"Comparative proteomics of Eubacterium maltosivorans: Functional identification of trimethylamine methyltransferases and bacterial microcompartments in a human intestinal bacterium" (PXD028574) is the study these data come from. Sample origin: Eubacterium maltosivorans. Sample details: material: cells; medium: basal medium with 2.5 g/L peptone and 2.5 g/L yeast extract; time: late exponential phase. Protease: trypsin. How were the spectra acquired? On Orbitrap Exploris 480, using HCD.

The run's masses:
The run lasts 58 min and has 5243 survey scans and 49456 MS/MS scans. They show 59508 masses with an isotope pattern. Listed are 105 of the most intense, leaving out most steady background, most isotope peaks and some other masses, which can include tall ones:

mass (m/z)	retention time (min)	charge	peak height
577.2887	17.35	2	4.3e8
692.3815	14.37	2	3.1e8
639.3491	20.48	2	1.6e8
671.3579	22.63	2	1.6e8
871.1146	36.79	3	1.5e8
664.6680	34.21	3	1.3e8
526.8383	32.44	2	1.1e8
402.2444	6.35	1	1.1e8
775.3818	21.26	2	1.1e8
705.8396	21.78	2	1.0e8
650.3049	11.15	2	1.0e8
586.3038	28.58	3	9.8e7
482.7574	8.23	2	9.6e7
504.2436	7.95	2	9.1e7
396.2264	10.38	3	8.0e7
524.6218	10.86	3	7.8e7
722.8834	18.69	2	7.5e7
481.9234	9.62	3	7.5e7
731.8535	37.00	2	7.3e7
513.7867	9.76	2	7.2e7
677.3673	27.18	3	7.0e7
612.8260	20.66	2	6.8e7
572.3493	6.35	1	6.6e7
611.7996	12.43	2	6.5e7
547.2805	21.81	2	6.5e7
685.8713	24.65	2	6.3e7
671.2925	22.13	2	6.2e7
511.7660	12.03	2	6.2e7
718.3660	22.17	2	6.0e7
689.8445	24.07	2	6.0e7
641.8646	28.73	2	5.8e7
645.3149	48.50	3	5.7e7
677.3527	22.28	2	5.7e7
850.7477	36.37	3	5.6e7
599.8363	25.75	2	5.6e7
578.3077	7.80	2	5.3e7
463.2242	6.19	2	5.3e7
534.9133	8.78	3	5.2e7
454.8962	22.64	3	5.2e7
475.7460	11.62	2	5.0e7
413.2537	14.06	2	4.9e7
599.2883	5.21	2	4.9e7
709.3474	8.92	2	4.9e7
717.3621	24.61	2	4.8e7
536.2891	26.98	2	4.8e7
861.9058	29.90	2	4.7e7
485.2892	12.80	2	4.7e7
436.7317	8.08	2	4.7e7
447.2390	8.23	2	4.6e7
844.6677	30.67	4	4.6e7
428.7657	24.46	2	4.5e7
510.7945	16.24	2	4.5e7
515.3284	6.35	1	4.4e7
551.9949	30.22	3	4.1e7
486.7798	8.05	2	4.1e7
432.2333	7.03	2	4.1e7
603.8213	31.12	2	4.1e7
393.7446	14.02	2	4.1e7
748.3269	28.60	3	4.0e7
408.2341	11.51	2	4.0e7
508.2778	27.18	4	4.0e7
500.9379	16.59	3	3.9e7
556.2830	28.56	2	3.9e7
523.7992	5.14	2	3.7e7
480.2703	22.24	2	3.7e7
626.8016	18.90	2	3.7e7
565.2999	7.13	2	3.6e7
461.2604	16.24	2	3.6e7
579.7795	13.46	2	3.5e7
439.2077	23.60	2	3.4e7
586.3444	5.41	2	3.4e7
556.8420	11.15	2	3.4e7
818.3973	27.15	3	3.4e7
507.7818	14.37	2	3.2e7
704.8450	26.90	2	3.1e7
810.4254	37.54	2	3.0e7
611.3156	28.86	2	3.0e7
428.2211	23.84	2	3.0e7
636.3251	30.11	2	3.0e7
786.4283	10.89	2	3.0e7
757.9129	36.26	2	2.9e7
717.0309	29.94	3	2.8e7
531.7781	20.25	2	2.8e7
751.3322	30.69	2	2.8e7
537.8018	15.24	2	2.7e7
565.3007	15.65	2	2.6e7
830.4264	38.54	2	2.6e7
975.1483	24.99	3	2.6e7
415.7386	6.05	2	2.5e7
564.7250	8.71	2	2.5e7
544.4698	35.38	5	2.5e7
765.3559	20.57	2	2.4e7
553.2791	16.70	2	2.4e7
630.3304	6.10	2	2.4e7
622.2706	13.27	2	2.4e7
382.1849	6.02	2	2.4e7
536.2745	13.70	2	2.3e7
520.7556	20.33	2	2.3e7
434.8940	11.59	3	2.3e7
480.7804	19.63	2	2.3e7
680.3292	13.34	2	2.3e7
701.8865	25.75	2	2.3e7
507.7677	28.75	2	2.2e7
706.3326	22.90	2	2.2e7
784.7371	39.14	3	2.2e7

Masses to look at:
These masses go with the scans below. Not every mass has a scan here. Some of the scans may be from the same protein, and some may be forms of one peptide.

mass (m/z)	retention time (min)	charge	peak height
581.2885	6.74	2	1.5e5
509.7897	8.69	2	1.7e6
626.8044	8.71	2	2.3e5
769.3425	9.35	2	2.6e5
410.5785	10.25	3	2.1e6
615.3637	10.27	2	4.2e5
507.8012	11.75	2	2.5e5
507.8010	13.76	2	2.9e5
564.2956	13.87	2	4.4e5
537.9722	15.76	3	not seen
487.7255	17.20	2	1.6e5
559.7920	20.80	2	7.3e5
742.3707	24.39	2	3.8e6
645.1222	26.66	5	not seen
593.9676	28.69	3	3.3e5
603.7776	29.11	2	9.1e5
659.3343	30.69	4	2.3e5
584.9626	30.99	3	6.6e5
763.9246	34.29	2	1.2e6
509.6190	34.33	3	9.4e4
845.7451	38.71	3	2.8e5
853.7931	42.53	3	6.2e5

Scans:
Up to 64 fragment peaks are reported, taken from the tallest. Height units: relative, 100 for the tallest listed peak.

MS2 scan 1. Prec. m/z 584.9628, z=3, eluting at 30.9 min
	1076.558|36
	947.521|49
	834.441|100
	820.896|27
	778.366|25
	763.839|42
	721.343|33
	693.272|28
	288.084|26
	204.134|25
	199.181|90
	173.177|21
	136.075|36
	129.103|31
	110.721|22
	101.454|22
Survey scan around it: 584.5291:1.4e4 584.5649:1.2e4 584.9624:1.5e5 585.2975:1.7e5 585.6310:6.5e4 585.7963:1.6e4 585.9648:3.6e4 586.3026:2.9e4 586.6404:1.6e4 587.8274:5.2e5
Interpretation: LLGDDYEIIEEMKGK (90%)
Protein: Isoleucine--tRNA ligase (ileS, A0A4P9CAJ8)
Interpreted peaks: {"y1-H2O": 129.103, "immonium Y": 136.075, "a2": 199.181, "y2": 204.134, "GDD internal": 288.084, "y6": 721.343, "y7": 834.441, "y8": 947.521, "y9": 1076.558}

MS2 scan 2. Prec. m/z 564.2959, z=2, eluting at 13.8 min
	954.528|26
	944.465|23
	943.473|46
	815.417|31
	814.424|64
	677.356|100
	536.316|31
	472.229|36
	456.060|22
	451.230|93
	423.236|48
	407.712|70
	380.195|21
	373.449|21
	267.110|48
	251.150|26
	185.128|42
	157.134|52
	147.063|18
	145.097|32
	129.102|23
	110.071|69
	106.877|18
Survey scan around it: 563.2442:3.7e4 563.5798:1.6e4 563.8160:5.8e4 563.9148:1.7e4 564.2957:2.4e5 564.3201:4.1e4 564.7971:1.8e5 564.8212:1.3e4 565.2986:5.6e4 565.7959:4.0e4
Interpretation: ALEHIPYER (90%)
Protein: Isoleucine--tRNA ligase (ileS, A0A4P9CAJ8)
Interpreted peaks: {"immonium H": 110.071, "a2": 157.134, "b2": 185.128, "HI internal": 251.150, "EH internal": 267.110, "LEH internal": 380.195, "y6++": 407.712, "a4": 423.236, "b4": 451.230, "y7++": 472.229, "y5": 677.356, "y6": 814.424, "y7": 943.473}

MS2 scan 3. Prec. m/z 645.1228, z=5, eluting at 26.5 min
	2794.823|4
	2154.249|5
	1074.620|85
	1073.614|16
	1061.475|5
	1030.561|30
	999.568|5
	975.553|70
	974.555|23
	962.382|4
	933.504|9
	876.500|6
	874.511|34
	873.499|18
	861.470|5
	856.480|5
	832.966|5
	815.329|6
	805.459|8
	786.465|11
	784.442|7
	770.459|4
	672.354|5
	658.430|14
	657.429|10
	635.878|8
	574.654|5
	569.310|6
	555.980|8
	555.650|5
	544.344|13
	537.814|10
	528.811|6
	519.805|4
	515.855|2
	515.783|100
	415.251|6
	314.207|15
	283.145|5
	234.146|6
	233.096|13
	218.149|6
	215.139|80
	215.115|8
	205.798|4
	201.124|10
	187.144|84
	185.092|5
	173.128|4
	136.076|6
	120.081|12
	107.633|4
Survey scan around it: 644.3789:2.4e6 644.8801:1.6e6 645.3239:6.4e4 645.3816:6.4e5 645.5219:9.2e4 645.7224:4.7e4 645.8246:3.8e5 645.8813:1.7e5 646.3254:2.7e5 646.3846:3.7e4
Interpretation: NRDDAENFVFYEGPPTANGKPGIHHVIAR (90%)
Protein: Isoleucine--tRNA ligase (ileS, A0A4P9CAJ8)
Interpreted peaks: {"immonium F": 120.081, "immonium Y": 136.076, "y16+++": 555.650, "y16+++ isotope": 555.980, "y17+++": 574.654, "y15++": 784.442, "b7": 815.329, "y16++": 832.966, "y17++": 861.470, "b8": 962.382, "y9": 999.568, "b9": 1061.475}
Further peaks fit a co-eluting peptide: TIVTSELGGIVAK/2 at m/z 644.38, with b2 215.139, y2 218.149, b3 314.207, b4 415.251, y6 544.344, y7 657.429, y8 786.465, y9 873.499, y11 1073.614

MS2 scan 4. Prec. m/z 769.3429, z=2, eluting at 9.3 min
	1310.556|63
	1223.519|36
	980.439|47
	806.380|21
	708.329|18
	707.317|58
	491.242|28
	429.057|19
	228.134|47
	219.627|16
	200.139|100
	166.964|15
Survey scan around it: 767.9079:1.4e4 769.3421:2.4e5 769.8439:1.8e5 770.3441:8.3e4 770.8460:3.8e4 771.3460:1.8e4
Interpretation: NLSNEC[Propionamide]VSETENK (90%)
Protein: Isoleucine--tRNA ligase (ileS, A0A4P9CAJ8)
Interpreted peaks: {"a2": 200.139, "b2": 228.134, "y4": 491.242, "y6": 707.317, "y7": 806.380, "y8": 980.439, "y10": 1223.519, "y11": 1310.556}

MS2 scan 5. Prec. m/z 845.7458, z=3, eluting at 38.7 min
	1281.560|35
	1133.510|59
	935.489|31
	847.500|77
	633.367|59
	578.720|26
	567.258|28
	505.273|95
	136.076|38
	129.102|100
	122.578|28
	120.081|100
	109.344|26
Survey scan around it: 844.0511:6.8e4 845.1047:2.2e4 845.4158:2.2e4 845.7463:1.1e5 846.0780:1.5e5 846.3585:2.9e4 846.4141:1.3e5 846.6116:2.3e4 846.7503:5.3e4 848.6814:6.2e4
Interpretation: KVDFEDNLGDFMNYTLKPNFK (60%)
Protein: Isoleucine--tRNA ligase (ileS, A0A4P9CAJ8), if the peptide is right
Interpreted peaks: {"immonium F": 120.081, "y1-H2O": 129.102, "immonium Y": 136.076, "y4": 505.273, "b10++": 567.258, "y5": 633.367, "y7": 847.500, "b10": 1133.510}

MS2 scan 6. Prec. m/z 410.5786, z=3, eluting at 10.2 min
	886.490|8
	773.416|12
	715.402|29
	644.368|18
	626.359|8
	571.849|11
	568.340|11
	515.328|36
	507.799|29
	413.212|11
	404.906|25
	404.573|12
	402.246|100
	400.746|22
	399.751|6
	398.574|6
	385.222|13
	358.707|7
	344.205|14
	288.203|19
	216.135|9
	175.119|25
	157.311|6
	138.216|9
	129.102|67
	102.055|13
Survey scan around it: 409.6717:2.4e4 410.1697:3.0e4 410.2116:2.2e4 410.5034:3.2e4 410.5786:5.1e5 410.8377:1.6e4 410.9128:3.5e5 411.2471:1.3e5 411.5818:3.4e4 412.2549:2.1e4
Interpretation: SKKLEEINLR (99%)
Protein: (2Fe-2S) ferredoxin domain-containing protein (CPZ25_017165, A0A4P9CBI5)
Interpreted peaks: {"immonium E": 102.055, "y1": 175.119, "b2": 216.135, "y2": 288.203, "y3-NH3": 385.222, "y3": 402.246, "parent-H2O+++": 404.573, "parent-NH3+++": 404.906, "y8++": 507.799, "y4": 515.328, "b5-H2O": 568.340, "y9++": 571.849, "y5-H2O": 626.359, "y5": 644.368, "b6": 715.402, "y6": 773.416, "y7": 886.490}

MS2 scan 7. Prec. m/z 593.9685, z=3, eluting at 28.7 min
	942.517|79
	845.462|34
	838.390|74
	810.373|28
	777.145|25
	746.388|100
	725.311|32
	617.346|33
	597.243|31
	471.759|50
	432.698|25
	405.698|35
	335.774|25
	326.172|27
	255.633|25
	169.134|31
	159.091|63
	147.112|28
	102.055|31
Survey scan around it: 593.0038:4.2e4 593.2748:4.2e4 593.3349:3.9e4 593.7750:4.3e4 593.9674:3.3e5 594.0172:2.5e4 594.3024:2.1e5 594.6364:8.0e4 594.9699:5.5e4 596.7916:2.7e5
Interpretation: AGWDTHGLPVEIEVEK (90%)
Protein: Isoleucine--tRNA ligase (ileS, A0A4P9CAJ8)
Interpreted peaks: {"immonium E": 102.055, "y1": 147.112, "immonium W": 159.091, "PVE internal": 326.172, "y8++": 471.759, "y5": 617.346, "b7": 725.311, "y6": 746.388, "b8": 838.390, "y7": 845.462, "y8": 942.517}

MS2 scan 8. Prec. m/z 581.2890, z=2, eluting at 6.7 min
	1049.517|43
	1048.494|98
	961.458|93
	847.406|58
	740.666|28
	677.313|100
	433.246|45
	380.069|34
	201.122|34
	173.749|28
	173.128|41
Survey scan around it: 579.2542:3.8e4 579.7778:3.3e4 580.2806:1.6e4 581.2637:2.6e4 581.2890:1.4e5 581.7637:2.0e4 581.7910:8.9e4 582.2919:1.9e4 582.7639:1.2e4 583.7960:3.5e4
Interpretation: ISNGIDETGQK (99%)
Protein: Flavodoxin (CPZ25_006575, A0A4P9C6Q2)
Interpreted peaks: {"a2": 173.128, "b2": 201.122, "y4": 433.246, "y6": 677.313, "y8": 847.406, "y9": 961.458, "y10": 1048.494}

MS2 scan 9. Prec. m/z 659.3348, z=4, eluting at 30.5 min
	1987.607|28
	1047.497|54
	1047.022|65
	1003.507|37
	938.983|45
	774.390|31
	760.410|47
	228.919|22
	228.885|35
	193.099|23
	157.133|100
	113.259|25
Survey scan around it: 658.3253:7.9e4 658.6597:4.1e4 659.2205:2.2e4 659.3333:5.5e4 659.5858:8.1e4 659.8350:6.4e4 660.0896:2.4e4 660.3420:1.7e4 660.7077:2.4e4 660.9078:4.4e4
Interpretation: AIEDISEDIELHRPYVDDVHLR (60%)
Protein: Isoleucine--tRNA ligase (ileS, A0A4P9CAJ8), if the peptide is right
Interpreted peaks: {"a2": 157.133, "y12++": 760.410, "y19+++": 774.390, "y15++": 938.983, "y16++": 1003.507, "y17++": 1047.022}

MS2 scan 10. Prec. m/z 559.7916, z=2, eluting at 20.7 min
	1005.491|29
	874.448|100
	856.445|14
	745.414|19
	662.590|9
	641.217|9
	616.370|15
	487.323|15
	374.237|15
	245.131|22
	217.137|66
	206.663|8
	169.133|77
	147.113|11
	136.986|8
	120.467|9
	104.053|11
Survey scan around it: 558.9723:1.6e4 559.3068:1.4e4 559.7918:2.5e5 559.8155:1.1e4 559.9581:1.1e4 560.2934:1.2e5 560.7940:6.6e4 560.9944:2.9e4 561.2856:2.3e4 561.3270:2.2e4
Interpretation: LMEEELNIK (99%)
Protein: Isoleucine--tRNA ligase (ileS, A0A4P9CAJ8)
Interpreted peaks: {"immonium M": 104.053, "y1": 147.113, "a2": 217.137, "b2": 245.131, "y3": 374.237, "y4": 487.323, "y5": 616.370, "y6": 745.414, "y7-H2O": 856.445, "y7": 874.448, "y8": 1005.491}

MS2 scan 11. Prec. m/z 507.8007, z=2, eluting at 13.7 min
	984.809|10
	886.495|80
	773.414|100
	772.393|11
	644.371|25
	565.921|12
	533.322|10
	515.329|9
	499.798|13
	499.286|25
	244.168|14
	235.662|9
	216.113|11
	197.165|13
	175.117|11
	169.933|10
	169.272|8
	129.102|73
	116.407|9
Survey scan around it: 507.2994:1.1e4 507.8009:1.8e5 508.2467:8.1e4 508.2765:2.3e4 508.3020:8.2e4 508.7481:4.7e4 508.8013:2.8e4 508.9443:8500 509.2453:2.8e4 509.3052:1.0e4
Compared with scan 6, the neutral mass is about 215.13 Da lighter. Recurring here: that scan's y1, y4, y5, y6 and y7.
Interpretation: KLEEINLR (99%)
Protein: (2Fe-2S) ferredoxin domain-containing protein (CPZ25_017165, A0A4P9CBI5)
Interpreted peaks: {"y1": 175.117, "parent-NH3++": 499.286, "y4": 515.329, "y5": 644.371, "y6": 773.414, "y7": 886.495}

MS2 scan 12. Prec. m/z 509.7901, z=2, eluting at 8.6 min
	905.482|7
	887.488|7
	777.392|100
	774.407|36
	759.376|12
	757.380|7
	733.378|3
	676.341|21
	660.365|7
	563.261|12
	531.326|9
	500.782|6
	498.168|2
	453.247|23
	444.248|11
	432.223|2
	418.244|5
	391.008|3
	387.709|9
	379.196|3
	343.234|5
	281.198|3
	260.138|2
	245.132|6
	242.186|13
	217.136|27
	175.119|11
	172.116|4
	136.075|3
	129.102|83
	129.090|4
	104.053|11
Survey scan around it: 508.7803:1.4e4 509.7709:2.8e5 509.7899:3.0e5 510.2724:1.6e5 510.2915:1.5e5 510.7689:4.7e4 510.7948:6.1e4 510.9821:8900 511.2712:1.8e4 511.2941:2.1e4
Interpretation: IKTIMQER (99%)
Protein: Large ribosomal subunit protein uL29 (rpmC, A0A4P9CA82)
Interpreted peaks: {"immonium M": 104.053, "y1": 175.119, "IM-CO internal": 217.136, "b2": 242.186, "IM internal": 245.132, "b3": 343.234, "y3": 432.223, "y7++": 453.247, "parent-H2O++": 500.782, "y4": 563.261, "y5": 676.341, "y6-H2O": 759.376, "y6": 777.392, "y7": 905.482}

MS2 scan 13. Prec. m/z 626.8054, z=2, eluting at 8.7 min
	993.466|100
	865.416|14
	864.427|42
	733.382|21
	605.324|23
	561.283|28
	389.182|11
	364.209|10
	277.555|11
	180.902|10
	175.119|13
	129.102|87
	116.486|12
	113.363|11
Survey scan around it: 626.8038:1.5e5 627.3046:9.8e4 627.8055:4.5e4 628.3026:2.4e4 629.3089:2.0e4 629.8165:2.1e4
Interpretation: MKEMQSTLER (99%)
Protein: MerR family transcriptional regulator (CPZ25_017905, A0A4V1GMF5)
Interpreted peaks: {"y1": 175.119, "b3": 389.182, "y9++": 561.283, "y5": 605.324, "y6": 733.382, "y7": 864.427, "y8": 993.466}

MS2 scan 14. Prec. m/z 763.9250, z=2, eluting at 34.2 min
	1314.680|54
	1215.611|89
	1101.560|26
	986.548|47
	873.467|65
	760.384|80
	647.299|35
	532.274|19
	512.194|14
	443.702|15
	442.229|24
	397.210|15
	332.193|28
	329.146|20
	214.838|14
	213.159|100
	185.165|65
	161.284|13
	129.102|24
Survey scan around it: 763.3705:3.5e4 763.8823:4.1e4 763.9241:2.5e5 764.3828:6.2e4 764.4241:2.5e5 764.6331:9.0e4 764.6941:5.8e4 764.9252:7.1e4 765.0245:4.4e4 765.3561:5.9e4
Interpretation: VLVNDLILDAEGQK (99%)
Protein: Isoleucine--tRNA ligase (ileS, A0A4P9CAJ8)
Interpreted peaks: {"y1-H2O": 129.102, "a2": 185.165, "b2": 213.159, "VND internal": 329.146, "y3": 332.193, "LVND internal": 442.229, "y5": 532.274, "y6": 647.299, "y7": 760.384, "y8": 873.467, "y9": 986.548, "y10": 1101.560, "y11": 1215.611, "y12": 1314.680}

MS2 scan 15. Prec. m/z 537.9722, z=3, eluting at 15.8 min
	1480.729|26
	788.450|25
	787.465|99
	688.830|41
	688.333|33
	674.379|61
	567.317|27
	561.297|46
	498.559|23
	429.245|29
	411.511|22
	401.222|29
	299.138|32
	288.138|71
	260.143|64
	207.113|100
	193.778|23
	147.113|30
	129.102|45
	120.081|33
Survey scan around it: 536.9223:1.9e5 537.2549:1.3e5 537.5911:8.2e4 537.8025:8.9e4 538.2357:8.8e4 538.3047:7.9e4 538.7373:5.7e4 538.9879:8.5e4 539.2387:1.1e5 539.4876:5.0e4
Interpretation: no peptide assigned

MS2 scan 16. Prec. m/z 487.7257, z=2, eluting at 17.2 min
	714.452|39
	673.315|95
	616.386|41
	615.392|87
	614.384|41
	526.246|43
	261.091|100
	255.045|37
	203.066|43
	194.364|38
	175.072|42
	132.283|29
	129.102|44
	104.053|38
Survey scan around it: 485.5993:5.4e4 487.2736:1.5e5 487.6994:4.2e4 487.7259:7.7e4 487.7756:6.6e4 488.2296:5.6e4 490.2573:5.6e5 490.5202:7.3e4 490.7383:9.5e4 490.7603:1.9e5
Interpretation: DSVFSYEK (90%)
Protein: Isoleucine--tRNA ligase (ileS, A0A4P9CAJ8)
Interpreted peaks: {"y1-H2O": 129.102, "a2": 175.072, "b2": 203.066, "y4": 526.246, "y5": 673.315}

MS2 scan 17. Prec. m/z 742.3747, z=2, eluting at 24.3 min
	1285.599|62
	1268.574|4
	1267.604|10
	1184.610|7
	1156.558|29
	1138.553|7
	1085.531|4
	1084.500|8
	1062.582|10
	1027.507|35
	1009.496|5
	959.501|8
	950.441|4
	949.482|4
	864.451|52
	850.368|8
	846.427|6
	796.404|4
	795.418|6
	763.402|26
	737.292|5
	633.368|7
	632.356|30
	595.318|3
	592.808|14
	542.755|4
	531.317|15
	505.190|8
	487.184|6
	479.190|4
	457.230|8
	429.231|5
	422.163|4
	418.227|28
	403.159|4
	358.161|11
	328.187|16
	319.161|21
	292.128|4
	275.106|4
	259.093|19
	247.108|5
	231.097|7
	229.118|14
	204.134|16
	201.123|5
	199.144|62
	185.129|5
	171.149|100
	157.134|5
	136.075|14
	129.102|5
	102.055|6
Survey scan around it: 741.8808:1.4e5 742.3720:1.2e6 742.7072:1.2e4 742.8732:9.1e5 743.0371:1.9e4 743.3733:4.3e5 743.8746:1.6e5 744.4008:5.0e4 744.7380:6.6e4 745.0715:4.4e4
Interpretation: VVEEYTMTIVDGK (90%)
Protein: (2Fe-2S) ferredoxin domain-containing protein (CPZ25_017165, A0A4P9CBI5)
Interpreted peaks: {"immonium E": 102.055, "y1-H2O": 129.102, "immonium Y": 136.075, "a2": 171.149, "b2": 199.144, "VE-CO internal": 201.123, "y2": 204.134, "VE internal": 229.118, "EE-CO internal": 231.097, "EE internal": 259.093, "y3": 319.161, "b3": 328.187, "VEE internal": 358.161, "y4": 418.227, "b4": 457.230, "y5": 531.317, "y6": 632.356, "y7": 763.402, "y8-H2O": 846.427, "y8": 864.451, "y9-H2O": 1009.496, "y9": 1027.507, "y10-H2O": 1138.553, "y10": 1156.558, "y11-H2O": 1267.604, "y11-NH3": 1268.574, "y11": 1285.599}

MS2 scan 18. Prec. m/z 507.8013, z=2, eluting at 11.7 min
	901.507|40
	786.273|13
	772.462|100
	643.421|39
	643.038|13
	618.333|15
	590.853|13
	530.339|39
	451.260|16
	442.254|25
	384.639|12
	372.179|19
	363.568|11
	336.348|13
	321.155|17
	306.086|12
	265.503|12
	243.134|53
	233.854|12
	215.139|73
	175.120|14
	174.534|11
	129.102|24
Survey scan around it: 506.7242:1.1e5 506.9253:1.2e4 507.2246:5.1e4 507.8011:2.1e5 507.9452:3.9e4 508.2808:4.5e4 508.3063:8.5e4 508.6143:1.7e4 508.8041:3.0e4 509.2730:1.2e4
Interpretation: LEEINLRK (98%)
Protein: (2Fe-2S) ferredoxin domain-containing protein (CPZ25_017165, A0A4P9CBI5)
Interpreted peaks: {"y1-H2O": 129.102, "a2": 215.139, "b2": 243.134, "b3": 372.179, "y7-H2O++": 442.254, "y7++": 451.260, "y4": 530.339, "y5": 643.421, "y6": 772.462, "y7": 901.507}

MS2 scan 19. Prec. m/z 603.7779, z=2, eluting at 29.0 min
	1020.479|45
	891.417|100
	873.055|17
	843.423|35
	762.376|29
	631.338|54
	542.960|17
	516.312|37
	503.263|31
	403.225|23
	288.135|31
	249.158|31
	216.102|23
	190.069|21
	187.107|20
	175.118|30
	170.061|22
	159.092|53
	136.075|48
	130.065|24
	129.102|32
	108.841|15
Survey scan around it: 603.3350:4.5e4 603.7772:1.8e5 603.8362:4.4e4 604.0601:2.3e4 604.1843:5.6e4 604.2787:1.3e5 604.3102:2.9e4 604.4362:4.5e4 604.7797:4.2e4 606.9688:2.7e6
Interpretation: WEEMDILDR (99%)
Protein: Isoleucine--tRNA ligase (ileS, A0A4P9CAJ8)
Interpreted peaks: {"immonium W": 159.092, "y1": 175.118, "a2": 288.135, "y3": 403.225, "y4": 516.312, "y5": 631.338, "y6": 762.376, "y7": 891.417}

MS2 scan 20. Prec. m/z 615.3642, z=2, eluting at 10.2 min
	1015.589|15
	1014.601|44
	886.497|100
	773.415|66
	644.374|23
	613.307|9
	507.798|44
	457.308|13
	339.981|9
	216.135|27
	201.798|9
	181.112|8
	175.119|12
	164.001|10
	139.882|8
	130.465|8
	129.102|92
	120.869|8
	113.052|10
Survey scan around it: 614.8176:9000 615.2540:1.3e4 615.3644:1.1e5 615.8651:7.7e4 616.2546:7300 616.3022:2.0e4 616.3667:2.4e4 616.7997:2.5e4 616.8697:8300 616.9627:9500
The same neutral mass as scan 6, at another charge and at about the same time. The peaks in common include scan 6's b2, y1, y5, y6, y7 and y8++.
Interpretation: SKKLEEINLR (99%)
Protein: (2Fe-2S) ferredoxin domain-containing protein (CPZ25_017165, A0A4P9CBI5)
Interpreted peaks: {"y1": 175.119, "b2": 216.135, "b4": 457.308, "y8++": 507.798, "y5": 644.374, "y6": 773.415, "y7": 886.497, "y8": 1014.601}

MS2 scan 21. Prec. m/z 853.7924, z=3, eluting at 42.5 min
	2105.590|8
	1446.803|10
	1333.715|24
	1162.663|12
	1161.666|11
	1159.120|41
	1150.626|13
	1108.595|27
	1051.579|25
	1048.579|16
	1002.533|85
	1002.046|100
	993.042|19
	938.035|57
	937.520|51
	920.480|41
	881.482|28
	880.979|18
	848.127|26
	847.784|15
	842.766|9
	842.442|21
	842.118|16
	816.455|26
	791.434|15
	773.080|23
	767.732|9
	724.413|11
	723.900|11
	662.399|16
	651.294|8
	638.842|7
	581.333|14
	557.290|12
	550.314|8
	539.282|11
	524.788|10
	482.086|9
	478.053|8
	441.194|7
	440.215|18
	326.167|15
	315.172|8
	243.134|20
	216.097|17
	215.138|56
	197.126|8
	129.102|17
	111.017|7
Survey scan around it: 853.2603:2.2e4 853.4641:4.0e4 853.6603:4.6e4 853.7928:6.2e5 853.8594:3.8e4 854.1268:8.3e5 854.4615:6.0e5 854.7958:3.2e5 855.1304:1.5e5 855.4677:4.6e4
Interpretation: ELTNVELEGKLGDLKEELFNLR (99%)
Protein: Large ribosomal subunit protein uL29 (rpmC, A0A4P9CA82)
Interpreted peaks: {"a2": 215.138, "TN internal": 216.097, "b2": 243.134, "b3-H2O": 326.167, "b4-H2O": 440.215, "b4-NH3": 441.194, "y8++": 524.788, "b5-H2O": 539.282, "b5": 557.290, "y9++": 581.333, "y10++": 638.842, "y5": 662.399, "y12++": 723.900, "y20+++": 773.080, "y6": 791.434, "y14++": 816.455, "parent-H2O+++": 847.784, "parent-NH3+++": 848.127, "y15++": 880.979, "y15++ isotope": 881.482, "y7": 920.480, "y16++": 937.520, "y17-H2O++": 993.042, "y17++": 1002.046, "y8": 1048.579, "y18++": 1051.579, "y19++": 1108.595, "y20-NH3++": 1150.626, "y20++": 1159.120, "y9": 1161.666, "y9 isotope": 1162.663, "y11": 1333.715, "y12": 1446.803}

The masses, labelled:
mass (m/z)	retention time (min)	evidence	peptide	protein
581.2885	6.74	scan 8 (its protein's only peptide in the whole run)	ISNGIDETGQK	Flavodoxin (A0A4P9C6Q2) (rests on one peptide)
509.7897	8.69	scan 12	IKTIMQER	rpmC
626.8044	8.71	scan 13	MKEMQSTLER	MerR family transcriptional regulator (A0A4V1GMF5)
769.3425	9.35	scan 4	NLSNEC[Propionamide]VSETENK	ileS
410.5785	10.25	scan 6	SKKLEEINLR	(2Fe-2S) ferredoxin domain-containing protein (A0A4P9CBI5)
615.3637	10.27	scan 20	SKKLEEINLR	(2Fe-2S) ferredoxin domain-containing protein (A0A4P9CBI5)
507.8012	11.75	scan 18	LEEINLRK	(2Fe-2S) ferredoxin domain-containing protein (A0A4P9CBI5)
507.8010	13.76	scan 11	KLEEINLR	(2Fe-2S) ferredoxin domain-containing protein (A0A4P9CBI5)
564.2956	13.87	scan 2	ALEHIPYER	ileS
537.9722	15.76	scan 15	not assigned	-
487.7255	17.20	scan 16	DSVFSYEK	ileS
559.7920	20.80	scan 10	LMEEELNIK	ileS
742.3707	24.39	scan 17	VVEEYTMTIVDGK	(2Fe-2S) ferredoxin domain-containing protein (A0A4P9CBI5)
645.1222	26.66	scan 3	NRDDAENFVFYEGPPTANGKPGIHHVIAR	ileS
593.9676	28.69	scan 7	AGWDTHGLPVEIEVEK	ileS
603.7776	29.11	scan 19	WEEMDILDR	ileS
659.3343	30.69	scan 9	AIEDISEDIELHRPYVDDVHLR (uncertain)	ileS, if the peptide is right
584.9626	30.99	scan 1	LLGDDYEIIEEMKGK	ileS
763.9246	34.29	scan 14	VLVNDLILDAEGQK	ileS
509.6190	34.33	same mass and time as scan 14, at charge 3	VLVNDLILDAEGQK	ileS
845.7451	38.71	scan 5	KVDFEDNLGDFMNYTLKPNFK (uncertain)	ileS, if the peptide is right
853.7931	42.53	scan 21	ELTNVELEGKLGDLKEELFNLR	rpmC

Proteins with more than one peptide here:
- Scans 1, 2, 3, 4, 7, 10, 14, 16 and 19: 9 peptides of Isoleucine--tRNA ligase (ileS, A0A4P9CAJ8). These scans cover residues 6-18, 23-31, 35-63, 84-99, 123-130, 264-287, 583-596 and 846-854 of its 1039 residues. Scans 5 and 9 may belong here too.
- Scans 6, 11, 17, 18 and 20: 4 peptides of (2Fe-2S) ferredoxin domain-containing protein (CPZ25_017165, A0A4P9CBI5). These scans cover residues 13-23 and 112-124 of its 132 residues.
- Scans 12 and 21: 2 peptides of Large ribosomal subunit protein uL29 (rpmC, A0A4P9CA82). These scans cover residues 8-29 and 53-60 of its 67 residues.